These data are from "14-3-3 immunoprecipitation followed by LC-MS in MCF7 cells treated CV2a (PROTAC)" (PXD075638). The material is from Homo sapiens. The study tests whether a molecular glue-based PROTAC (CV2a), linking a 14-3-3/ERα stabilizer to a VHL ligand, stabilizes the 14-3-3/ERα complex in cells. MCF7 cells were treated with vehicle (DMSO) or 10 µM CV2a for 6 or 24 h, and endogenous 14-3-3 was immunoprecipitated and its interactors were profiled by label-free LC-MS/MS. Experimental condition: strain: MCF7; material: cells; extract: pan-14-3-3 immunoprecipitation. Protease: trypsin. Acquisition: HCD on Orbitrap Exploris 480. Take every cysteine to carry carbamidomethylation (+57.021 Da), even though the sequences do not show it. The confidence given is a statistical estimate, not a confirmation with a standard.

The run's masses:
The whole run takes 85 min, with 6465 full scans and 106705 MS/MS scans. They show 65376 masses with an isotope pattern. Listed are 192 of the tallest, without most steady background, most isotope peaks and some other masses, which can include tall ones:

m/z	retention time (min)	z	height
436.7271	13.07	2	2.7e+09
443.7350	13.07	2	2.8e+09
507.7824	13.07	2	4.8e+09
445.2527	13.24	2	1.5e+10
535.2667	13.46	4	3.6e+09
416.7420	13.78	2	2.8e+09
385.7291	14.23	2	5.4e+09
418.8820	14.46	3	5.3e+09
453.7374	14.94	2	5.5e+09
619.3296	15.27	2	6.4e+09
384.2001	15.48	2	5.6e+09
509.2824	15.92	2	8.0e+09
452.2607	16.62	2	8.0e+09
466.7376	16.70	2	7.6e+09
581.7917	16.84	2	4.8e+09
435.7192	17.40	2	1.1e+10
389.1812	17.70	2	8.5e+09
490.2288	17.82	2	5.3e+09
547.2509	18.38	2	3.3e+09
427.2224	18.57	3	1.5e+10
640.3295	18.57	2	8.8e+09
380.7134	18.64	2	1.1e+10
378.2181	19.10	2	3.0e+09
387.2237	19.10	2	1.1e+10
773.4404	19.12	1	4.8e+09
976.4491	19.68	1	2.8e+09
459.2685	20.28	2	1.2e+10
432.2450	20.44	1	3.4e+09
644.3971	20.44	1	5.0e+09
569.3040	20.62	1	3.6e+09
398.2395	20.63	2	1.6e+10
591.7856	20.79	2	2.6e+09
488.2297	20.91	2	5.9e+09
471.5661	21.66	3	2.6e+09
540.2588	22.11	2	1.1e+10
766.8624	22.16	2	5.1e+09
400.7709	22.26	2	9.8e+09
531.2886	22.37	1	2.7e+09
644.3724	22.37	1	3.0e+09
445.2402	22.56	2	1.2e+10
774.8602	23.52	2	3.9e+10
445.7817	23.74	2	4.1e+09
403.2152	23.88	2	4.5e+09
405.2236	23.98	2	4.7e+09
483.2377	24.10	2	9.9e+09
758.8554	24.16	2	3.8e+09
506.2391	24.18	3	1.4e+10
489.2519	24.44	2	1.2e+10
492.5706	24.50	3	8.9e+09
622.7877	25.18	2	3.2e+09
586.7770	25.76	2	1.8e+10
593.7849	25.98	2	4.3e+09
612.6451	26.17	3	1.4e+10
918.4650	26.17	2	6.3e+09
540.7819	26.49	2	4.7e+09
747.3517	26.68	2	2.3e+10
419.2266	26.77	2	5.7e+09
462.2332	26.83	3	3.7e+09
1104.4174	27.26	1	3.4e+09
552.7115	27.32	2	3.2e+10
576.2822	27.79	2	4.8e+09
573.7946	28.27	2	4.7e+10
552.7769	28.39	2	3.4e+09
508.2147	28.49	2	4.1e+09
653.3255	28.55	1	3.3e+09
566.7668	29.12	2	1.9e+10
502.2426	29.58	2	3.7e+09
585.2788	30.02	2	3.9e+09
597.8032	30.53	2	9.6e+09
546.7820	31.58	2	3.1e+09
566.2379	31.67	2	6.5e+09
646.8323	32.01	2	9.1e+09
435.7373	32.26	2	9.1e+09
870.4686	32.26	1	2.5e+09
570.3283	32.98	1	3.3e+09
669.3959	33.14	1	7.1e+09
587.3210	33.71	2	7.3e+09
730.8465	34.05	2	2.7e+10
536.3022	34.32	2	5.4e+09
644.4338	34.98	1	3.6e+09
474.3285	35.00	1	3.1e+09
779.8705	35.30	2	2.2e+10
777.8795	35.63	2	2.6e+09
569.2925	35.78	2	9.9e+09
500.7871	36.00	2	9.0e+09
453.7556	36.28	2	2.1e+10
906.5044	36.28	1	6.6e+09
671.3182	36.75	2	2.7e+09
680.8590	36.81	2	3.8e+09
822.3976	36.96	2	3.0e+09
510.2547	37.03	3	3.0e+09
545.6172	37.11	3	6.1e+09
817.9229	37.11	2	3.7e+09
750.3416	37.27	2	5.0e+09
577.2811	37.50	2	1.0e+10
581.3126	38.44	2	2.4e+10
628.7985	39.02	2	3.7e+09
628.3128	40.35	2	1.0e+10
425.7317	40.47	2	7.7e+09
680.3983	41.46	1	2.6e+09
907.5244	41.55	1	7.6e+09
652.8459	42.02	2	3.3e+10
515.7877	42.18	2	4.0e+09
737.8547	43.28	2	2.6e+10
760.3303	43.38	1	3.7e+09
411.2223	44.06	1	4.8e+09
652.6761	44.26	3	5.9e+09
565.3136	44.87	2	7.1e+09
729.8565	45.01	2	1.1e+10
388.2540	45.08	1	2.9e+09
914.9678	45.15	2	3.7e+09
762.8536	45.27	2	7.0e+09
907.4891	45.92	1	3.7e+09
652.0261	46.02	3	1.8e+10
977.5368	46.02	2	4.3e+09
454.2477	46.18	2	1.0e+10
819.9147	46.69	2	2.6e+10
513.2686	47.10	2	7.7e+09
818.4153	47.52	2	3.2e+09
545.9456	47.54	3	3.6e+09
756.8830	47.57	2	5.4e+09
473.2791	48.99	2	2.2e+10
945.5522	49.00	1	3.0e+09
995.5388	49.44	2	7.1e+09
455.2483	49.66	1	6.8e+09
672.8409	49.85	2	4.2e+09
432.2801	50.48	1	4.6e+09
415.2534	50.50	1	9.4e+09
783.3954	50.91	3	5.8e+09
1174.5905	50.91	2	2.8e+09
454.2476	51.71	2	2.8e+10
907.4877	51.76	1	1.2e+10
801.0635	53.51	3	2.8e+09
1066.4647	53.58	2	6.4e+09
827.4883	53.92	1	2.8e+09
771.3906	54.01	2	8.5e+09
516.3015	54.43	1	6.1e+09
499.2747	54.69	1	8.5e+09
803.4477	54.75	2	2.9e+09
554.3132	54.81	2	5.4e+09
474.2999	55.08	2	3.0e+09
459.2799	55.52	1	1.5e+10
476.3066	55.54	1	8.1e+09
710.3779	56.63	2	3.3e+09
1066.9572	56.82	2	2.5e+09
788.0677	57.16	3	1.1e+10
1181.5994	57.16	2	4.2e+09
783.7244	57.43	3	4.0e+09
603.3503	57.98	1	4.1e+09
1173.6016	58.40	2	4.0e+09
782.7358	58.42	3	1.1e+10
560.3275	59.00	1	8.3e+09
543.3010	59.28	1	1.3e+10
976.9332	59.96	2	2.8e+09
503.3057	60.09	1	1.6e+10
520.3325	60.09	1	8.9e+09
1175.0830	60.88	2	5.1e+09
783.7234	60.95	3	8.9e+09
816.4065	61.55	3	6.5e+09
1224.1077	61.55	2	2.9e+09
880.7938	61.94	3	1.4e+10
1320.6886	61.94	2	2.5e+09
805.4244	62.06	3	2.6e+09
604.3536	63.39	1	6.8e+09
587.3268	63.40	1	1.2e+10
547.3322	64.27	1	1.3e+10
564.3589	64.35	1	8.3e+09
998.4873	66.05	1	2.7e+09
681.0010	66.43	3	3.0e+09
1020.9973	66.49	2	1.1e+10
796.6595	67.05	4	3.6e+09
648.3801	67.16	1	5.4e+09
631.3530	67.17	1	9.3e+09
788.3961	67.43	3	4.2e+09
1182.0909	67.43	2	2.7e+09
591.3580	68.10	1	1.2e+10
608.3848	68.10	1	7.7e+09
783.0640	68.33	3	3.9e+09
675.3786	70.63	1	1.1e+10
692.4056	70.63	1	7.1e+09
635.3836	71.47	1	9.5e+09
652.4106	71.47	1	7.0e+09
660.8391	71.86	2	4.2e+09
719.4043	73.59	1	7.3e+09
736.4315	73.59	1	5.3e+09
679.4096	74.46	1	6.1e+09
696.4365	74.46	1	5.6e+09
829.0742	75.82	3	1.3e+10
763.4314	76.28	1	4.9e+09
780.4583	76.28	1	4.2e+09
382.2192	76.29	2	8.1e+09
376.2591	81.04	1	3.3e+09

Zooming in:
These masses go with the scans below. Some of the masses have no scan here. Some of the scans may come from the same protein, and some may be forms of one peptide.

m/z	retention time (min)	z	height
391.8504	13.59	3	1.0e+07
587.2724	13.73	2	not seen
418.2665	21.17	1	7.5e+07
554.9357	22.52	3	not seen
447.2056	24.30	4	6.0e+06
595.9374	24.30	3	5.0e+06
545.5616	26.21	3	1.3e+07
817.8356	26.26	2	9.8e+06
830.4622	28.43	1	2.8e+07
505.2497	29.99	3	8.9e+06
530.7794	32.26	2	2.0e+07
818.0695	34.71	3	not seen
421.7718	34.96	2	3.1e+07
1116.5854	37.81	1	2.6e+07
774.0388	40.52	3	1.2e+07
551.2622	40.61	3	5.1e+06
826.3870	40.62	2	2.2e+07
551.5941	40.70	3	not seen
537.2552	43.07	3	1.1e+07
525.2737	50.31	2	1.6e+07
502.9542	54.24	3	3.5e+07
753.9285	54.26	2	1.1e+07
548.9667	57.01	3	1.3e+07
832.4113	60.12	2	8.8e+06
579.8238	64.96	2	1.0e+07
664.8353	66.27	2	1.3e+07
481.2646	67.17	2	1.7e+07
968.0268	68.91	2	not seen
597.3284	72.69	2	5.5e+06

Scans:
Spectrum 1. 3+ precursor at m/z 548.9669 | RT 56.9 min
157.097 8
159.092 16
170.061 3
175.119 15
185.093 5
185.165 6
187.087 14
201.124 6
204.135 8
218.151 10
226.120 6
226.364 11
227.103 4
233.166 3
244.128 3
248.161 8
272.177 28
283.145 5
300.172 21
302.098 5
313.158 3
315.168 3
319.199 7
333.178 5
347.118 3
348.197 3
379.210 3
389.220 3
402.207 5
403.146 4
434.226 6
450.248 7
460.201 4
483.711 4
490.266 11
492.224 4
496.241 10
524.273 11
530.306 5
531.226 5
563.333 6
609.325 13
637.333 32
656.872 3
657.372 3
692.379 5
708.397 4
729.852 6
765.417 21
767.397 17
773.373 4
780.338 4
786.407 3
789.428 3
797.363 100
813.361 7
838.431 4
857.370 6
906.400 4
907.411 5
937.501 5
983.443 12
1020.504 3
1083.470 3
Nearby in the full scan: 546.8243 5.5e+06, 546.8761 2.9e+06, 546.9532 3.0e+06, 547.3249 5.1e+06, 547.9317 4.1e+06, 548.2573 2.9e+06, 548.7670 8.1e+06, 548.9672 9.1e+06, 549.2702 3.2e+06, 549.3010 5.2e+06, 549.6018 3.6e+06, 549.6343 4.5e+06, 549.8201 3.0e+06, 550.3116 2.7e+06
Peaks accounted for:
  204.135 y2 +GK
  333.178 y3 +E
  496.241 y4 +Y
  609.325 y5 +L
  708.397 y6 +V
  765.417 y7 +G
  244.128 b2 +DK
  767.397 b7
  937.501 b9 +IG
  315.168 y3-H2O
  692.379 y13-H2O++
  226.120 b2-H2O
  227.103 b2-NH3
Hits: {"DKPPLTDIGVLYEGK": 0.99}
Likely co-fragmented peptide: LWCFTVDR/2 at m/z 548.77, with y1 175.119, b2 300.172, b3 460.201, y4 490.266, y5 637.333, y6 797.363, y7 983.443

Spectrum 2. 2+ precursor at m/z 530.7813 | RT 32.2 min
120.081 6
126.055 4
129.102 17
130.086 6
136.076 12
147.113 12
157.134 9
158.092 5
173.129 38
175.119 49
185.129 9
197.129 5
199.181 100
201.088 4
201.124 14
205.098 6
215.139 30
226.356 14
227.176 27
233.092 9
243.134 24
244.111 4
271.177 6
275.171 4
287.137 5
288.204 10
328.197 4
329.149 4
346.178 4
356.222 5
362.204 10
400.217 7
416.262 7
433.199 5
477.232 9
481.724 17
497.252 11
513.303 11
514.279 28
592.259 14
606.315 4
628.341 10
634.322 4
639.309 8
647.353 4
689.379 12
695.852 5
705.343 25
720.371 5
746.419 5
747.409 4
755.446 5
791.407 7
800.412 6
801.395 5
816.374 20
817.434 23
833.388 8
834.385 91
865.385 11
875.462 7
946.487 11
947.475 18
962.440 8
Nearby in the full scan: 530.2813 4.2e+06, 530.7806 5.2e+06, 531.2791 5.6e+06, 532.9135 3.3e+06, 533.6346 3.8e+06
Peaks accounted for:
  147.113 y1 +K
  275.171 y2 +Q
  362.204 y3 +S
  477.232 y4 +D
  592.259 y5 +D
  705.343 y6 +L
  834.385 y7 +E
  947.475 y8 +I
  227.176 b2 +LI
  356.222 b3 +E
  129.102 y1-H2O
  130.086 y1-NH3
  816.374 y7-H2O
  199.181 a2
Hits: {"LIELDDSQK": 0.99}

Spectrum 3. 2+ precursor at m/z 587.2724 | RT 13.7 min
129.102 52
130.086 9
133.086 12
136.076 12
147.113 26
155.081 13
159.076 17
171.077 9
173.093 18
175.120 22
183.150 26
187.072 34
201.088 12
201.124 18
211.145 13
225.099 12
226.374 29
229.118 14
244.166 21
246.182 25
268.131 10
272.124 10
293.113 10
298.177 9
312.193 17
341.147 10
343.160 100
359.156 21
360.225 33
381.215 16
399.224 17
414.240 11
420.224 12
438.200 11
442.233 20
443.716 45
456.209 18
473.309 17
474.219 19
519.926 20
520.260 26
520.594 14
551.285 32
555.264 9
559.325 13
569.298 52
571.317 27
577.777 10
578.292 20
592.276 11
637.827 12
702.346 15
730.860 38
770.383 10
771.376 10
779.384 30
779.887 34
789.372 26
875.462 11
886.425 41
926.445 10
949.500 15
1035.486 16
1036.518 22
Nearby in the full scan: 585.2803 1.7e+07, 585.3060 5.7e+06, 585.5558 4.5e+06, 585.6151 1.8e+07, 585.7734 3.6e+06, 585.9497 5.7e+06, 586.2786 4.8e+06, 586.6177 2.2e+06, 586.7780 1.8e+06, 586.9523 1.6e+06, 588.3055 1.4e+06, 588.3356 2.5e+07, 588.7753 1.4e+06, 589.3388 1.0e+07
Peaks accounted for:
  147.113 y1 +K
  555.264 y4 +TFC
  789.372 y6 +PH
  886.425 y7 +P
  443.716 y7++
  187.072 b2 +GE
  129.102 y1-H2O
  130.086 y1-NH3
  159.076 a2
Hits: {"GETPPHTFCK": 0.99}

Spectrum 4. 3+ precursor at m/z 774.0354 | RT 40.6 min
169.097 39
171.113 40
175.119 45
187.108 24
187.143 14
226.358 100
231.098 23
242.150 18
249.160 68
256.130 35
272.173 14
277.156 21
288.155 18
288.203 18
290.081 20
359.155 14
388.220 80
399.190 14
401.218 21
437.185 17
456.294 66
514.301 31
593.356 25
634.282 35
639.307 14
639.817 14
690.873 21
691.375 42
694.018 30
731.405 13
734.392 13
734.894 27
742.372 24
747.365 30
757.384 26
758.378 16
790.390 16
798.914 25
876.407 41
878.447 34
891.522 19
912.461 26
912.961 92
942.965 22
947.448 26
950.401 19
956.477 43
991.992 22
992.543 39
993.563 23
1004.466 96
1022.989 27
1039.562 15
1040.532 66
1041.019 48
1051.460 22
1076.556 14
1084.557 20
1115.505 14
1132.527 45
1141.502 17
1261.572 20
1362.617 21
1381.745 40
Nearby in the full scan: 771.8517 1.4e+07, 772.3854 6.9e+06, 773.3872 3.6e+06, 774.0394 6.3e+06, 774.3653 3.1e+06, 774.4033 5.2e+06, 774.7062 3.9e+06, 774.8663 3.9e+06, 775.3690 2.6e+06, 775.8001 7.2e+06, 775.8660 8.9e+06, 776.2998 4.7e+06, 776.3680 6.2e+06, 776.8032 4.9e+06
Peaks accounted for:
  175.119 y1 +R
  288.203 y2 +I
  456.294 y4 +PA
  593.356 y5 +H
  891.522 y8 +GQL
  690.873 y12++
  734.392 y13++ +S
  798.914 y14++ +E
  277.156 b2 +YL
  437.185 b3 +C
  790.390 y14-NH3++
  249.160 a2
Hits: {"YLCEGTESPYQTGQLHPAIR": 0.90}
Likely co-fragmented peptide: GIAPASPMLGNASNPNKADIPER/3 at m/z 774.06, with b2 171.113, b3 242.150, y3 401.218, y4 514.301, y9 1039.562

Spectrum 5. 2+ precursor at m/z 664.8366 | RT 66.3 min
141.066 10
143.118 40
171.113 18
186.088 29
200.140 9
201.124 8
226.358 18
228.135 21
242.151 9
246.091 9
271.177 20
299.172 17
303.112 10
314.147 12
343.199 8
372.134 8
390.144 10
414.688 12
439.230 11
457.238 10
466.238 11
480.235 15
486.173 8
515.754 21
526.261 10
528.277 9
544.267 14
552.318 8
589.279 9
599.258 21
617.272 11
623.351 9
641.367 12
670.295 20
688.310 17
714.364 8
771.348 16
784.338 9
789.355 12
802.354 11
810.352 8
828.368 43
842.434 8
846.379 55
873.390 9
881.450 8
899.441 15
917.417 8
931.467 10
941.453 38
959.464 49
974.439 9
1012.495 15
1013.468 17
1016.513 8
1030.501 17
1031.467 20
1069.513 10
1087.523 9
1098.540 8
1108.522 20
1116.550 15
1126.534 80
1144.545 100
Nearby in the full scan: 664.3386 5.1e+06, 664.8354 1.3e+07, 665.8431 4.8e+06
Peaks accounted for: -
Hits: not identified

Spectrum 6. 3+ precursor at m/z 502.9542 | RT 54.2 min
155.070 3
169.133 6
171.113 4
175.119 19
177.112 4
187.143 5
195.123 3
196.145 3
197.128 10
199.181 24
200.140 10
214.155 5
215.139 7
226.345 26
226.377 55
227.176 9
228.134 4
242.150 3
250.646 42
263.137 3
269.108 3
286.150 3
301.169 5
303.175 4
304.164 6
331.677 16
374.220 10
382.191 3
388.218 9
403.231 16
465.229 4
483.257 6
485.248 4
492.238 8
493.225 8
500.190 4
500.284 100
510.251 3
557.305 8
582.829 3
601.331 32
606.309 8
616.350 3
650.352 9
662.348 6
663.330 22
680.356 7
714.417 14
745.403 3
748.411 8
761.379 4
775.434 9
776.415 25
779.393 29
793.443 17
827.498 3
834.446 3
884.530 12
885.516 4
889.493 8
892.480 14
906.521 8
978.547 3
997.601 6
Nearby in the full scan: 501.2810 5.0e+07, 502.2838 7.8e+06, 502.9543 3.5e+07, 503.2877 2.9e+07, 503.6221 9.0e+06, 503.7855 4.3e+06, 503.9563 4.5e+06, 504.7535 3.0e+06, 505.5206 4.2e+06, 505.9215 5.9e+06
Peaks accounted for:
  175.119 y1 +R
  304.164 y2 +E
  403.231 y3 +V
  500.284 y4 +P
  250.646 y4++
  601.331 y5 +T
  301.169 y5++
  714.417 y6 +L
  827.498 y7 +L
  884.530 y8 +G
  997.601 y9 +L
  242.150 b2 +QL
  510.251 b4 +MH
  680.356 b6 +LG
  793.443 b7 +L
  906.521 b8 +L
  286.150 y2-H2O
  483.257 y4-NH3
  492.238 b4-H2O
  493.225 b4-NH3
  606.309 b5-NH3
  662.348 b6-H2O
  663.330 b6-NH3
  331.677 b6-H2O++
  775.434 b7-H2O
  776.415 b7-NH3
  388.218 b7-H2O++
  889.493 b8-NH3
  214.155 a2
  169.133 PV-CO internal
  171.113 LG internal
  187.143 LT-CO internal
  197.128 PV internal
  199.181 LL-CO internal
  215.139 LT internal
  227.176 LL internal
  269.108 MH internal
  382.191 LMH internal
Hits: {"QLMHLGLLTPVER": 0.99}

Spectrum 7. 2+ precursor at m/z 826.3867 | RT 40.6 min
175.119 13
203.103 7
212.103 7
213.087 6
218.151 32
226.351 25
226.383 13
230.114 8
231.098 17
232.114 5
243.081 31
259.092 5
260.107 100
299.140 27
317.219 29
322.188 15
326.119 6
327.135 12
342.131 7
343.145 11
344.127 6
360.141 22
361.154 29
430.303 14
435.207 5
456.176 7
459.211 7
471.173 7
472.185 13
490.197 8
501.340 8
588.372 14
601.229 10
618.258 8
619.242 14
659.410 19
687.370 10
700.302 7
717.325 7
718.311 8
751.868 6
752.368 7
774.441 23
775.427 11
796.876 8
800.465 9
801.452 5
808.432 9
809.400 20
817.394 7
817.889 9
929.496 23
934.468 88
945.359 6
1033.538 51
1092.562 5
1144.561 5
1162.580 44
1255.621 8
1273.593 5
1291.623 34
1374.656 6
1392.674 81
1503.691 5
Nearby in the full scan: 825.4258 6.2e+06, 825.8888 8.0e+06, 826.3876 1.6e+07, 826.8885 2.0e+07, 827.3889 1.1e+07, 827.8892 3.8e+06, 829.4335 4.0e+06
Peaks accounted for:
  218.151 y2 +AK
  317.219 y3 +V
  430.303 y4 +I
  501.340 y5 +A
  588.372 y6 +S
  659.410 y7 +A
  774.441 y8 +D
  934.468 y9 +C
  1033.538 y10 +V
  1162.580 y11 +E
  1291.623 y12 +E
  1392.674 y13 +T
  260.107 b2 +MQ
  361.154 b3 +T
  490.197 b4 +E
  619.242 b5 +E
  718.311 b6 +V
  1144.561 y11-H2O
  1374.656 y13-H2O
  1503.691 y14-NH3
  751.868 y14-H2O++
  243.081 b2-NH3
  343.145 b3-H2O
  344.127 b3-NH3
  472.185 b4-H2O
  601.229 b5-H2O
  700.302 b6-H2O
  232.114 a2
  203.103 TE-CO internal
  212.103 QT-H2O internal
  213.087 TE-H2O internal
  230.114 QT internal
  231.098 TE internal
  259.092 EE internal
  342.131 TEE-H2O internal
  360.141 TEE internal
  459.211 TEEV internal
  752.368 y14-H2O++ 13C
Hits: {"MQTEEVCDASAIVAK": 0.99}

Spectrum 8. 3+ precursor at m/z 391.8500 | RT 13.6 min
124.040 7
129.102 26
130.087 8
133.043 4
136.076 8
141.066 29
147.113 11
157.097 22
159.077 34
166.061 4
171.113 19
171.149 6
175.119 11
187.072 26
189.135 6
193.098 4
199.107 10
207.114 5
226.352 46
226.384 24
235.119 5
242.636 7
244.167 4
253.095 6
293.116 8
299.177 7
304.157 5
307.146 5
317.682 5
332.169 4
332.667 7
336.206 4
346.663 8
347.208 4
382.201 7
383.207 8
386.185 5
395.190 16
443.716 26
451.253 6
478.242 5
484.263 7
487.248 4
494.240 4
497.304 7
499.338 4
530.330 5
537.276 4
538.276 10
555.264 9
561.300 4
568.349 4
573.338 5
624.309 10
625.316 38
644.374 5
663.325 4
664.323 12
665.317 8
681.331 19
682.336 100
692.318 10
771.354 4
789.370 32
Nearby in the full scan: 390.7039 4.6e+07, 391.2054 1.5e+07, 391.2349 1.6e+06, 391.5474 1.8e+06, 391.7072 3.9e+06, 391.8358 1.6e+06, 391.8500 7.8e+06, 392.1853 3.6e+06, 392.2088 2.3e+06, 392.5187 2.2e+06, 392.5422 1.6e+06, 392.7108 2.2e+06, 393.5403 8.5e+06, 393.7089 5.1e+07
Same neutral mass as scan 3, in a different charge state and at about the same time. Shared peaks include scan 3's b2, y1, y4, y6 and y7++.
Peaks accounted for:
  147.113 y1 +K
  307.146 y2 +C
  555.264 y4 +TF
  692.318 y5 +H
  346.663 y5++
  789.370 y6 +P
  395.190 y6++
  443.716 y7++ +P
  494.240 y8++ +T
  187.072 b2 +GE
  129.102 y1-H2O
  130.087 y1-NH3
  771.354 y6-H2O
  386.185 y6-H2O++
  159.077 a2
  133.043 immonium C(cam)
Hits: {"GETPPHTFCK": 0.99}

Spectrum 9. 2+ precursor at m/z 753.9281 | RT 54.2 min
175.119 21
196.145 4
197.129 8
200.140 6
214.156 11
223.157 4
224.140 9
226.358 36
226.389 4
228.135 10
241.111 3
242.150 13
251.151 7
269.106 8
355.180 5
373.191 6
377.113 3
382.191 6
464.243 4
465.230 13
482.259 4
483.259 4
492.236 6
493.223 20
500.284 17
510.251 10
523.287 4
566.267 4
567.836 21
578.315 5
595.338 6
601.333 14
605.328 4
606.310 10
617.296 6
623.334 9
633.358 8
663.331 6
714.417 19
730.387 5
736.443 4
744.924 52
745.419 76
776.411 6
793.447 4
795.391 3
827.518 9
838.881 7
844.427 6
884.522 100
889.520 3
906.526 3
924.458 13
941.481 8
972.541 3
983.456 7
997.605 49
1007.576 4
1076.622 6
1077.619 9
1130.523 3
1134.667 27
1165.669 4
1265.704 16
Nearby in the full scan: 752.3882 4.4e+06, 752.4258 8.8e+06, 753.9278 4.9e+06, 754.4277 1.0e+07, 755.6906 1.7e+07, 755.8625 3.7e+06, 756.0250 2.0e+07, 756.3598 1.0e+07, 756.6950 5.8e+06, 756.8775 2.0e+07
Same neutral mass as scan 6, in a different charge state and at about the same time. Shared peaks include that scan's b7, b8, y1, y4, y5, y6, y8 and y9.
Peaks accounted for:
  175.119 y1 +R
  500.284 y4 +PVE
  601.333 y5 +T
  714.417 y6 +L
  884.522 y8 +GL
  997.605 y9 +L
  1134.667 y10 +H
  567.836 y10++
  1265.704 y11 +M
  633.358 y11++
  242.150 b2 +QL
  373.191 b3 +M
  510.251 b4 +H
  623.334 b5 +L
  793.447 b7 +GL
  906.526 b8 +L
  1007.576 b9 +T
  483.259 y4-NH3
  224.140 b2-H2O
  355.180 b3-H2O
  492.236 b4-H2O
  493.223 b4-NH3
  605.328 b5-H2O
  606.310 b5-NH3
  663.331 b6-NH3
  776.411 b7-NH3
  214.156 a2
  482.259 a4
  595.338 a5
  744.924 precursor-H2O++
  745.419 precursor-NH3++
  197.129 PV internal
  223.157 HL-CO internal
  241.111 MH-CO internal
  251.151 HL internal
  269.106 MH internal
  382.191 LMH internal
Hits: {"QLMHLGLLTPVER": 0.99}

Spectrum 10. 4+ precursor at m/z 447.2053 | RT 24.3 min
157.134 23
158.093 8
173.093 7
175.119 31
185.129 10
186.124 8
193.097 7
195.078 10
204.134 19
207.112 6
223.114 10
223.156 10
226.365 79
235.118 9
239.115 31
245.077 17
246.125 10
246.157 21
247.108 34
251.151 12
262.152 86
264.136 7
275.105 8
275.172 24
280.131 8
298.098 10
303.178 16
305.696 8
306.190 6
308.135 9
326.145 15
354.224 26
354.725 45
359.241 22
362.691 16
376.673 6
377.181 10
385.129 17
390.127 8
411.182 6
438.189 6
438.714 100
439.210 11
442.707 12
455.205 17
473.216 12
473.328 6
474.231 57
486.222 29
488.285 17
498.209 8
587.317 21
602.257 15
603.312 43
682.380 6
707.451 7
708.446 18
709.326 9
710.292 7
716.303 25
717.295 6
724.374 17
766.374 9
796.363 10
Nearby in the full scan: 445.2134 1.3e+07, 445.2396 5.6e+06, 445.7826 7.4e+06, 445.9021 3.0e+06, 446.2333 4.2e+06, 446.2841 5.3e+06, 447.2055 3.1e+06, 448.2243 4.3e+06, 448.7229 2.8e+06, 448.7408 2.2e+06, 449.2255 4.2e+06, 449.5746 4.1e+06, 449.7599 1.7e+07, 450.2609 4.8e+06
Peaks accounted for:
  175.119 y1 +R
  262.152 y2 +S
  377.181 y3 +D
  474.231 y4 +P
  587.317 y5 +L
  724.374 y6 +H
  362.691 y6++
  442.707 y7++ +C
  486.222 y8++ +S
  239.115 b2 +TH
  326.145 b3 +S
  473.216 b4 +F
  602.257 b5 +E
  716.303 b6 +N
  158.093 y1-NH3
  308.135 b3-H2O
  455.205 b4-H2O
  385.129 SCH internal
  411.182 CHL internal
Hits: {"THSFENVSCHLPDSR": 0.99}

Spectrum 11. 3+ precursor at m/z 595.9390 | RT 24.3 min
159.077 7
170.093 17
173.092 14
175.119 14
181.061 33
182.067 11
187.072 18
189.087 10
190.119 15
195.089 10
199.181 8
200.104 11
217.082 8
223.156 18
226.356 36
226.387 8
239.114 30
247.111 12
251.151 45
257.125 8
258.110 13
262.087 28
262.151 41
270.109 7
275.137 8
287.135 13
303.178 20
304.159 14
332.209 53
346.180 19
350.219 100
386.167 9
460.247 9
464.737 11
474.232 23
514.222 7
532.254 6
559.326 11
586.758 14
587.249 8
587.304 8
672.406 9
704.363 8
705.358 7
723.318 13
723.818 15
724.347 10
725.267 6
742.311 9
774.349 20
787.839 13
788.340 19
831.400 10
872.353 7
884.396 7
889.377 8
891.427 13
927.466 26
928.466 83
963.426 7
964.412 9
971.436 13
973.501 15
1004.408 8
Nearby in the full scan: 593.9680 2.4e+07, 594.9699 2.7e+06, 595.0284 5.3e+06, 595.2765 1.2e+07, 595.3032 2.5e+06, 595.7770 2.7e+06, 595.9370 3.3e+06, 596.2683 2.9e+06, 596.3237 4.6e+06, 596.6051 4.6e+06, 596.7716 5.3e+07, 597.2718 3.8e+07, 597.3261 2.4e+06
The same neutral mass as scan 10, in a different charge state and at about the same time. The peaks in common include that scan's b2, y1, y2 and y4.
Peaks accounted for:
  175.119 y1 +R
  262.151 y2 +S
  474.232 y4 +PD
  884.396 y7 +CHL
  971.436 y8 +S
  774.349 y13++
  239.114 b2 +TH
Hits: {"THSFENVSCHLPDSR": 0.90}

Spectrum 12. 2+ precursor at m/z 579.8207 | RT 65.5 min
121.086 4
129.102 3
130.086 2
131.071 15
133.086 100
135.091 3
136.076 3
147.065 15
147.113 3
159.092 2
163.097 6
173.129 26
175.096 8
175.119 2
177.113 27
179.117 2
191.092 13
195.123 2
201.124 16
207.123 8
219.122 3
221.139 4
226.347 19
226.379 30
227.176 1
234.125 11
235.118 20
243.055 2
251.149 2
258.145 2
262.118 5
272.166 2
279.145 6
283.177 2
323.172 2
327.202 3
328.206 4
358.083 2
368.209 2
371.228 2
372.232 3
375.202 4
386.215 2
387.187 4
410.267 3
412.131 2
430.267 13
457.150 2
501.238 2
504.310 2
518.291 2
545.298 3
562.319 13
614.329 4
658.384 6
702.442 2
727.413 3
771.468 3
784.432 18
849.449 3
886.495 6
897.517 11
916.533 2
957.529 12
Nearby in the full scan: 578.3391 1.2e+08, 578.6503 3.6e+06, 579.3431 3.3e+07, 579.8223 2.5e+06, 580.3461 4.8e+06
Peaks accounted for:
  175.119 y1 +R
  386.215 y3 +NP
  501.238 y4 +D
  614.329 y5 +L
  727.413 y6 +L
  784.432 y7 +G
  897.517 y8 +L
  262.118 b2 +NF
  375.202 b3 +L
  545.298 b5 +GL
  658.384 b6 +L
  234.125 a2
Hits: {"NFLGLLDNPR": 0.90}

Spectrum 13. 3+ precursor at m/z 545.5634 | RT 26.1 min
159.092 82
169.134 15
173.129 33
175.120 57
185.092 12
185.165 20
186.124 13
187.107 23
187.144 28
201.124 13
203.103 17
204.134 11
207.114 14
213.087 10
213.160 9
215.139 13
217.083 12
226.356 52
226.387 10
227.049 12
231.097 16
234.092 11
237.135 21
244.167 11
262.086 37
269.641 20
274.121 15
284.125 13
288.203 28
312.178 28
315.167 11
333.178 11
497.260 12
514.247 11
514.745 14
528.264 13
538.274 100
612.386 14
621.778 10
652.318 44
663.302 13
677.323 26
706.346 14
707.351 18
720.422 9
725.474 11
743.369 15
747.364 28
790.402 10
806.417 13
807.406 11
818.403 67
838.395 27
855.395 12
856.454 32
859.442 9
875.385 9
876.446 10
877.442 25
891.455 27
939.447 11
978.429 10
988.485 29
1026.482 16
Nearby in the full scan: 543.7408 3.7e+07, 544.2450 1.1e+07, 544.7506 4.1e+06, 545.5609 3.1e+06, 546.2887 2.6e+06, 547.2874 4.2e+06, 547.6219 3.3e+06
Peaks accounted for:
  175.120 y1 +R
  312.178 y2 +H
  538.274 y4 +PE
  269.641 y4++
  652.318 y5 +N
  838.395 y6 +W
  939.447 y7 +T
  1026.482 y8 +S
  621.778 y10++ +SE
  262.086 b2 +TC
  234.092 a2
  159.092 immonium W
Hits: {"TCMSESTWNPEHR": 0.99}

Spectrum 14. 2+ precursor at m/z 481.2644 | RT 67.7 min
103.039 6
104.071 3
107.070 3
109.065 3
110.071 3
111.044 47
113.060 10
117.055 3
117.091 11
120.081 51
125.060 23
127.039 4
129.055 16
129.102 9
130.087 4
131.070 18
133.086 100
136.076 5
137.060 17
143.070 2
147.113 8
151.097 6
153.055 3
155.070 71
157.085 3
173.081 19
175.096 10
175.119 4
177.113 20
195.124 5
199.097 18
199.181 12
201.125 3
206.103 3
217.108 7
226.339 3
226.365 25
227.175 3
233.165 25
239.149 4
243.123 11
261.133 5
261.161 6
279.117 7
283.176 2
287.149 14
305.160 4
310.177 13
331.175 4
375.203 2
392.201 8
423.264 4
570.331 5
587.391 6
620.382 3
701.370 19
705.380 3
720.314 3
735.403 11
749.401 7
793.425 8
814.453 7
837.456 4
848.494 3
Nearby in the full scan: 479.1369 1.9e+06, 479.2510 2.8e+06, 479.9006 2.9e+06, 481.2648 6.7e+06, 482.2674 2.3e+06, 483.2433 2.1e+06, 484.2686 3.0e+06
Peaks accounted for:
  147.113 y1 +K
  310.177 y2 +Y
  423.264 y3 +I
  570.331 y4 +F
  701.370 y5 +M
  814.453 y6 +L
  261.161 b2 +FL
  392.201 b3 +M
  129.102 y1-H2O
  130.087 y1-NH3
  233.165 a2
  120.081 immonium F
  136.076 immonium Y
Hits: {"FLMFIYK": 0.99}

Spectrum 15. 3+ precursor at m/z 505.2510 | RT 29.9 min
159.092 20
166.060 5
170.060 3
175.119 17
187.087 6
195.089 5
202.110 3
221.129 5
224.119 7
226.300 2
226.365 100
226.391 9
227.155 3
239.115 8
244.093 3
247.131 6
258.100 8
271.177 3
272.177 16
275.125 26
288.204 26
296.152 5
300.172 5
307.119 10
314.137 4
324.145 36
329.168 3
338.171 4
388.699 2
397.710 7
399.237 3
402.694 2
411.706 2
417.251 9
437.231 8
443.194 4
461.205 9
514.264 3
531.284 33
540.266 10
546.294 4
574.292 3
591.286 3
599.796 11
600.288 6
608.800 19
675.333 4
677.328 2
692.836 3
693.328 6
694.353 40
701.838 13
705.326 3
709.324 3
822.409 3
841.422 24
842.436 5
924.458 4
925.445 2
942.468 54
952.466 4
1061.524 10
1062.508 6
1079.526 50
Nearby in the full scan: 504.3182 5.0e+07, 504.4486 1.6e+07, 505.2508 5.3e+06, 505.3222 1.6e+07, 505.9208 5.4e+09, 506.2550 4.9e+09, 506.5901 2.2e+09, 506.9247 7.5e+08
Peaks accounted for: -
Hits: unassigned

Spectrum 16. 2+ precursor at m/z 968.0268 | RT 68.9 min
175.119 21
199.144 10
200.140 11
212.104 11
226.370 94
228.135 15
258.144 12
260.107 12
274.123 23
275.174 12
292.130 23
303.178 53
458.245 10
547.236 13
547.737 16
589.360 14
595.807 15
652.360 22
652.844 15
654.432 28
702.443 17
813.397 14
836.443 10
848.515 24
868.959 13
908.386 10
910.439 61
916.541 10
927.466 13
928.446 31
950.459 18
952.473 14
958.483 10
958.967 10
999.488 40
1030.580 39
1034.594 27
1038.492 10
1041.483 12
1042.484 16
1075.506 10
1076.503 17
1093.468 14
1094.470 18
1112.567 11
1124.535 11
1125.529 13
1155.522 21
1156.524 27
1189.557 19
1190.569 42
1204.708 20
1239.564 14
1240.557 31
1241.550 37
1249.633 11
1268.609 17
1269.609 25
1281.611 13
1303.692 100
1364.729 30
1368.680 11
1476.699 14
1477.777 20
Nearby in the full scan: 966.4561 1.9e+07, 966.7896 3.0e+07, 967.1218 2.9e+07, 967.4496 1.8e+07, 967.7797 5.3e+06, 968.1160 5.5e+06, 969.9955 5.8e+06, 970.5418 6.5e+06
Peaks accounted for:
  175.119 y1 +R
  654.432 y6
  848.515 y8 +GH
  1034.594 y9 +W
  1204.708 y11 +GL
  1364.729 y12 +C
  868.959 y15++ +MQL
  199.144 b2 +VV
  458.245 b4 +MQ
Hits: {"VVMQLCGLWGHPVLAVR": 0.90}

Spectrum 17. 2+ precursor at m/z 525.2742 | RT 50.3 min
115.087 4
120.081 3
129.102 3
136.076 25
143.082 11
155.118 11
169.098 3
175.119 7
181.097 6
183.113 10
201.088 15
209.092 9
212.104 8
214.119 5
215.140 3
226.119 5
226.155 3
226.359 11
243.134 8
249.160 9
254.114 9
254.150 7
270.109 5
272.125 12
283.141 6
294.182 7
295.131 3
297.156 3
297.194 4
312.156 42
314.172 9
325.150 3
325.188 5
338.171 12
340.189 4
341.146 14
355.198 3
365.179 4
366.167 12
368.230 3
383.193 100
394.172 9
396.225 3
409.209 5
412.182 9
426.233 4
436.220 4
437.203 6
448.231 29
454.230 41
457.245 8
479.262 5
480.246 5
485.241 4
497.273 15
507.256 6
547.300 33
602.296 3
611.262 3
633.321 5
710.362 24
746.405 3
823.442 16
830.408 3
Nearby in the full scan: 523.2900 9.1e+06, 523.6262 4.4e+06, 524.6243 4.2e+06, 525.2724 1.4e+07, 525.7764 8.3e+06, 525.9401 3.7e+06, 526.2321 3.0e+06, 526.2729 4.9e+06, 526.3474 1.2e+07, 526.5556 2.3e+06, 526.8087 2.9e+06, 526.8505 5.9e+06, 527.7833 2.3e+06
Peaks accounted for:
  175.119 y1 +R
  448.231 y3 +SW
  547.300 y4 +V
  710.362 y5 +Y
  823.442 y6 +L
  340.189 b3 +EPL
  209.092 b2-H2O
  485.241 b4-H2O
  136.076 immonium Y
Hits: {"EPLYVSWR": 0.99}
Likely co-fragmented peptide: KVAGMDVELTVEER/3 at m/z 525.94, with b6 602.296, y5 633.321, y6 746.405, b8 830.408

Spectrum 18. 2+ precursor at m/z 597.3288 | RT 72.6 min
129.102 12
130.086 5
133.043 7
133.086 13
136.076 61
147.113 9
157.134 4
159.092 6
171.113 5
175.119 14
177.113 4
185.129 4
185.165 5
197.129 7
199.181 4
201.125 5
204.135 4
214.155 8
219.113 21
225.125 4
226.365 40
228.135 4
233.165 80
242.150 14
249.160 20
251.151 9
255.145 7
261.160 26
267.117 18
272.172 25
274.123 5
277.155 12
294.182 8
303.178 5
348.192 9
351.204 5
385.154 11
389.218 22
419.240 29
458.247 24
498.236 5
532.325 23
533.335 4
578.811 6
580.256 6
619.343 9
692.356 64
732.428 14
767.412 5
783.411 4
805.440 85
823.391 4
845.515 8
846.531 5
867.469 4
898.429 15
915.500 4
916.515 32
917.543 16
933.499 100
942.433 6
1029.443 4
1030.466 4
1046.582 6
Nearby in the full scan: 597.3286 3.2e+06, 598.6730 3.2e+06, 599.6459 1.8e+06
Peaks accounted for:
  175.119 y1 +R
  272.172 y2 +P
  419.240 y3 +F
  532.325 y4 +I
  692.356 y5 +C
  805.440 y6 +L
  933.499 y7 +Q
  1046.582 y8 +L
  261.160 b2 +FL
  389.218 b3 +Q
  255.145 y2-NH3
  233.165 a2
  214.155 LQ-CO internal
  242.150 LQ internal
  274.123 LC internal
  133.043 immonium C(cam)
Hits: {"FLQLCIFPR": 0.99}

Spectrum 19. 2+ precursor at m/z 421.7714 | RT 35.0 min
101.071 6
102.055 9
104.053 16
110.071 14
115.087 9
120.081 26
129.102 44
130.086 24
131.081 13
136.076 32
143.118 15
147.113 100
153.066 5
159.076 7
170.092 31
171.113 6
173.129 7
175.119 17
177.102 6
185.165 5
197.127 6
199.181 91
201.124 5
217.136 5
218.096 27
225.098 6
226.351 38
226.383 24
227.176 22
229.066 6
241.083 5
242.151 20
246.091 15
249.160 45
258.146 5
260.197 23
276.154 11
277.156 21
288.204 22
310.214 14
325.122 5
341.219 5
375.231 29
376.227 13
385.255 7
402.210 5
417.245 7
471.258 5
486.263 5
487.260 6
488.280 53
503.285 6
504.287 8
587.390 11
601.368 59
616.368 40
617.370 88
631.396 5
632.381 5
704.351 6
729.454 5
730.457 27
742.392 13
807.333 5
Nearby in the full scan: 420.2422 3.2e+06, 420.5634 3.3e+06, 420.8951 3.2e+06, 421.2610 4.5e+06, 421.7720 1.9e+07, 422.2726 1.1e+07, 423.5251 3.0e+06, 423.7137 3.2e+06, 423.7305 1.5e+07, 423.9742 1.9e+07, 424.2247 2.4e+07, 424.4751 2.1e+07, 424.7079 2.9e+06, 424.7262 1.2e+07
Peaks accounted for:
  147.113 y1 +K
  276.154 y2 +E
  503.285 y4 +QV
  616.368 y5 +L
  729.454 y6 +I
  227.176 b2 +LI
  129.102 y1-H2O
  130.086 y1-NH3
  258.146 y2-H2O
  486.263 y4-NH3
  199.181 a2
  341.219 LQV internal
  101.071 immonium Q
  102.055 immonium E
Hits: {"LILQVEK": 0.90}

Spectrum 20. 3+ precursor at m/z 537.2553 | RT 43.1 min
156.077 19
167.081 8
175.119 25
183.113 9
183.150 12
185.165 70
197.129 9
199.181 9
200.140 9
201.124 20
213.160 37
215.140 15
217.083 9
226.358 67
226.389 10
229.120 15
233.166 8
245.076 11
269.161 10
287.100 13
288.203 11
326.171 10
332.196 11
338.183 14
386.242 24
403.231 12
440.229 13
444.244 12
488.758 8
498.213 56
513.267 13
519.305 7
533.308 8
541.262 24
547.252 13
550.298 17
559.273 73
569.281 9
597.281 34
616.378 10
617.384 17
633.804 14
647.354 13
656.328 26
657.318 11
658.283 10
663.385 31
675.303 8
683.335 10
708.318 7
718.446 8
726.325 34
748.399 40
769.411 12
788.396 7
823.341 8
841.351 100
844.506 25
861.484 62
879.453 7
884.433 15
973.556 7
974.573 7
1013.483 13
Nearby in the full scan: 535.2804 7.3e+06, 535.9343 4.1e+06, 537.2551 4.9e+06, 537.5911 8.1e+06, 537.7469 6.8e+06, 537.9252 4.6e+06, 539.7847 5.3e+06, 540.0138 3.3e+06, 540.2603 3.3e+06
Peaks accounted for:
  175.119 y1 +R
  338.183 y2 +Y
  498.213 y3 +C
  597.281 y4 +V
  726.325 y5 +E
  841.351 y6 +D
  444.244 b4
  559.273 b5 +D
  656.328 b6 +P
  769.411 b7 +L
  884.433 b8 +D
  1013.483 b9 +E
  708.318 y5-H2O
  823.341 y6-H2O
  541.262 b5-H2O
  326.171 DPL internal
Hits: {"KTDVDPLDEVCYR": 0.99}

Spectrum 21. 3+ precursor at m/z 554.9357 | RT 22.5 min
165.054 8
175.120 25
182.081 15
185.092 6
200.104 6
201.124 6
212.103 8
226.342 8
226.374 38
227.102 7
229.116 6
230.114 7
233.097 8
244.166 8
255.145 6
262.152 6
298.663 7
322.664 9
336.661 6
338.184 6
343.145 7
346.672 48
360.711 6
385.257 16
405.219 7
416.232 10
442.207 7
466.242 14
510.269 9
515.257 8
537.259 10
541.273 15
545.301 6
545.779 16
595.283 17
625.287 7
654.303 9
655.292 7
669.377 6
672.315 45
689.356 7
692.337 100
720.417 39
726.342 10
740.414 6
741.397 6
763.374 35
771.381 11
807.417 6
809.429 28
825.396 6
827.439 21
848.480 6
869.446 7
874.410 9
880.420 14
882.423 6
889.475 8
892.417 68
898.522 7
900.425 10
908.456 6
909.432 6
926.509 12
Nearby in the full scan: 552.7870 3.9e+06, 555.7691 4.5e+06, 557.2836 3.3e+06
Peaks accounted for:
  175.120 y1 +R
  338.184 y2 +Y
  466.242 y3 +Q
  595.283 y4 +E
  692.337 y5 +P
  346.672 y5++
  763.374 y6 +A
  892.417 y7 +E
  541.273 b5
  672.315 b6 +M
  336.661 b6++
  771.381 b7 +V
  900.425 b8 +E
  874.410 y7-H2O
  654.303 b6-H2O
  655.292 b6-NH3
  882.423 b8-H2O
  442.207 b8-NH3++
  201.124 VE-CO internal
  212.103 PN internal
  227.102 PE internal
  229.116 VE internal
  343.145 PNM internal
Hits: {"NSKPNMVEAPEQYR": 0.99}

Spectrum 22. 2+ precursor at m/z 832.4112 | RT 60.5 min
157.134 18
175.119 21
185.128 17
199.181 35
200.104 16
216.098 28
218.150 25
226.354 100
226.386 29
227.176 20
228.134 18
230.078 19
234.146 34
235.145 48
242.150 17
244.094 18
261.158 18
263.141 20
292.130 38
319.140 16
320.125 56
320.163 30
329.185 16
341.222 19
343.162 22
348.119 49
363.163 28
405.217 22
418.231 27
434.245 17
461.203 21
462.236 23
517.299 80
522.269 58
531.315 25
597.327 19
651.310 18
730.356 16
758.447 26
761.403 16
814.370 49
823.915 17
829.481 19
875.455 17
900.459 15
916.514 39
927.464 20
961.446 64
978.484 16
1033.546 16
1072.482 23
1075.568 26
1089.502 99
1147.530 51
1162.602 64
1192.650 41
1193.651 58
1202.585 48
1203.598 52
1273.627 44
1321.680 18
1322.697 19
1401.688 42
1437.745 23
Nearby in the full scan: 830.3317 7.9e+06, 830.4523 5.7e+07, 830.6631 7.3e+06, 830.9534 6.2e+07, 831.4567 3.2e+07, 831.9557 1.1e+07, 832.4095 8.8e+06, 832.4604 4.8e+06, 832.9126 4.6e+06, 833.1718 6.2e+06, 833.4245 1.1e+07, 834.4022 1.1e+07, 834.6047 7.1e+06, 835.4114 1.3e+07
Peaks accounted for:
  175.119 y1 +R
  522.269 y4 +PYS
  651.310 y5 +E
  814.370 y6 +Y
  961.446 y7 +F
  1089.502 y8 +Q
  1202.585 y9 +I
  1273.627 y10 +A
  1401.688 y12 +GA
  263.141 b2 +VY
  320.163 b3 +G
  462.236 b5 +AA
  1072.482 y8-NH3
  235.145 a2
  200.104 GAA internal
  292.130 YGA internal
  1203.598 y9 13C
Hits: {"VYGAAIQFYEPYSR": 0.99}

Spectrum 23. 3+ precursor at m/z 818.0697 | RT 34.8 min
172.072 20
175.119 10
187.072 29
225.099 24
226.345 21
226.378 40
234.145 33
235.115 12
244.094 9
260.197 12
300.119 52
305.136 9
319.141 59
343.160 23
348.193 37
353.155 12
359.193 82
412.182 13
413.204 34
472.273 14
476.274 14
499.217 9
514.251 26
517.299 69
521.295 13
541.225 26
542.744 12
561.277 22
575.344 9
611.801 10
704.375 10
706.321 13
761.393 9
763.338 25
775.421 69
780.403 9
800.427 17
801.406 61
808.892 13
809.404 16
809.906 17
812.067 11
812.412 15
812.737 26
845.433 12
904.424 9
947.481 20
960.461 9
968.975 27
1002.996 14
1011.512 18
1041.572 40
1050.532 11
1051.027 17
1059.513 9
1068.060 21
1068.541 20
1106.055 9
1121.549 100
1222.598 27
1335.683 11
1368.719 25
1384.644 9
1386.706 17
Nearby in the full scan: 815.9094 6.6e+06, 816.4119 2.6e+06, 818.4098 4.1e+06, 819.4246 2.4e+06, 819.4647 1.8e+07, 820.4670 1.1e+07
Peaks accounted for:
  1041.572 y10
  521.295 y10++
  1368.719 y13 +PTE
  845.433 y16++ +PHS
  1050.532 y20++
  225.099 b2 +HS
  353.155 b3 +Q
  763.338 b7
  542.744 b10++ +PHS
  706.321 b13++ +PTE
  1106.055 y21-NH3++
  812.067 precursor-H2O+++
  1051.027 y20++ 13C
Hits: {"HSQPSPEPHSPTEPPAWGSSIVK": 0.60, "another sequence or form": 0.40}

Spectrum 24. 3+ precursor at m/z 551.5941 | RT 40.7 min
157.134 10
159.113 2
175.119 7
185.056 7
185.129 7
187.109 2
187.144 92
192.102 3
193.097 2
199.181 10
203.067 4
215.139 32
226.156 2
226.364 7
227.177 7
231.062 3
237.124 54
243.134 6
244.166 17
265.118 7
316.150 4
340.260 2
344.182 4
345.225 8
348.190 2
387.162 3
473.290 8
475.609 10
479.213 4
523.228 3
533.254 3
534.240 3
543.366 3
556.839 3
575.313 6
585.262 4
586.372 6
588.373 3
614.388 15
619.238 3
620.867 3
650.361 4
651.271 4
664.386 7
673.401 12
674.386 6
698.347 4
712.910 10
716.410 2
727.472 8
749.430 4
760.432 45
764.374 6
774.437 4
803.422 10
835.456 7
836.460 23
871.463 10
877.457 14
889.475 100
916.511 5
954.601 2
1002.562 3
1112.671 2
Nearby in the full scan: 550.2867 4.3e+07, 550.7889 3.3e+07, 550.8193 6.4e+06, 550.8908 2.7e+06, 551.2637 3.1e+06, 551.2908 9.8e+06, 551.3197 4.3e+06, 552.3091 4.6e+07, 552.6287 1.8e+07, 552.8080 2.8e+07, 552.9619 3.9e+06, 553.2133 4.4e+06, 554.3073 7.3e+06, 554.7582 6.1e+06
Peaks accounted for:
  159.113 y3++ +VAK
  588.373 y6 +SAI
  774.437 y8 +DA
  619.238 b5
Hits: {"MQTEEVCDASAIVAK picked at isotope +1": 0.25, "another sequence or form": 0.75}

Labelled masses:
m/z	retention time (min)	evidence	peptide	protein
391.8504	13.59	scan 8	GETPPHTFCK	DENND4C
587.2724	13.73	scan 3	GETPPHTFCK	DENND4C
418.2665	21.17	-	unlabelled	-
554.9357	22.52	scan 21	NSKPNMVEAPEQYR	PTPRK
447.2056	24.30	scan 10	THSFENVSCHLPDSR	DENND4C
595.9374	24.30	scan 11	THSFENVSCHLPDSR	DENND4C
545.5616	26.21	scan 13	TCMSESTWNPEHR	DENND4C
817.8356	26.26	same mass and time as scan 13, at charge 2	TCMSESTWNPEHR	DENND4C
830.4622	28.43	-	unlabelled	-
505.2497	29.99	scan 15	unlabelled	-
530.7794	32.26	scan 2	LIELDDSQK	DENND4C
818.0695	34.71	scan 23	HSQPSPEPHSPTEPPAWGSSIVK (uncertain)	DENND4C, if the peptide is right
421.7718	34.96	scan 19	LILQVEK	PTPRK
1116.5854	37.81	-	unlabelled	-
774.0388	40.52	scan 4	YLCEGTESPYQTGQLHPAIR	PTPRK
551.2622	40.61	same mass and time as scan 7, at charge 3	MQTEEVCDASAIVAK	DENND4C
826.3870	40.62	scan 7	MQTEEVCDASAIVAK	DENND4C
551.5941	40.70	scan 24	MQTEEVCDASAIVAK picked at isotope +1 (only a guess)	DENND4C, if the peptide is right
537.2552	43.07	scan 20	KTDVDPLDEVCYR	DENND4C
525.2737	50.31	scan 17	EPLYVSWR	DENND4C
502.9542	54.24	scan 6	QLMHLGLLTPVER	DENND4C
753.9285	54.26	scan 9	QLMHLGLLTPVER	DENND4C
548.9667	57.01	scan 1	DKPPLTDIGVLYEGK	DENND4C
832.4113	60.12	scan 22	VYGAAIQFYEPYSR	DENND4C
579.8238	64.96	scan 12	NFLGLLDNPR	SPTLC1
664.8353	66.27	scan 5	unlabelled	-
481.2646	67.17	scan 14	FLMFIYK	DENND4C
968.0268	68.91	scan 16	VVMQLCGLWGHPVLAVR	DENND4C
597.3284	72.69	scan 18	FLQLCIFPR	THOC2

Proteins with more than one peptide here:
- Scans 1, 2, 3, 6, 7, 8, 9, 10, 11, 13, 14, 16, 17, 20 and 22: 12 peptides of DENN domain-containing protein 4C (DENND4C, Q5VZ89). These scans cover residues 94-108, 168-177, 268-281, 288-300, 328-334, 674-682, 812-841, 949-963, 1097-1124 and 1783-1790 of its 1909 residues. Scans 23 and 24 may belong here too.
- Scans 4, 19 and 21: 3 peptides of Receptor-type tyrosine-protein phosphatase kappa (PTPRK, Q15262). These scans cover residues 849-868, 1354-1360 and 1413-1426 of its 1439 residues.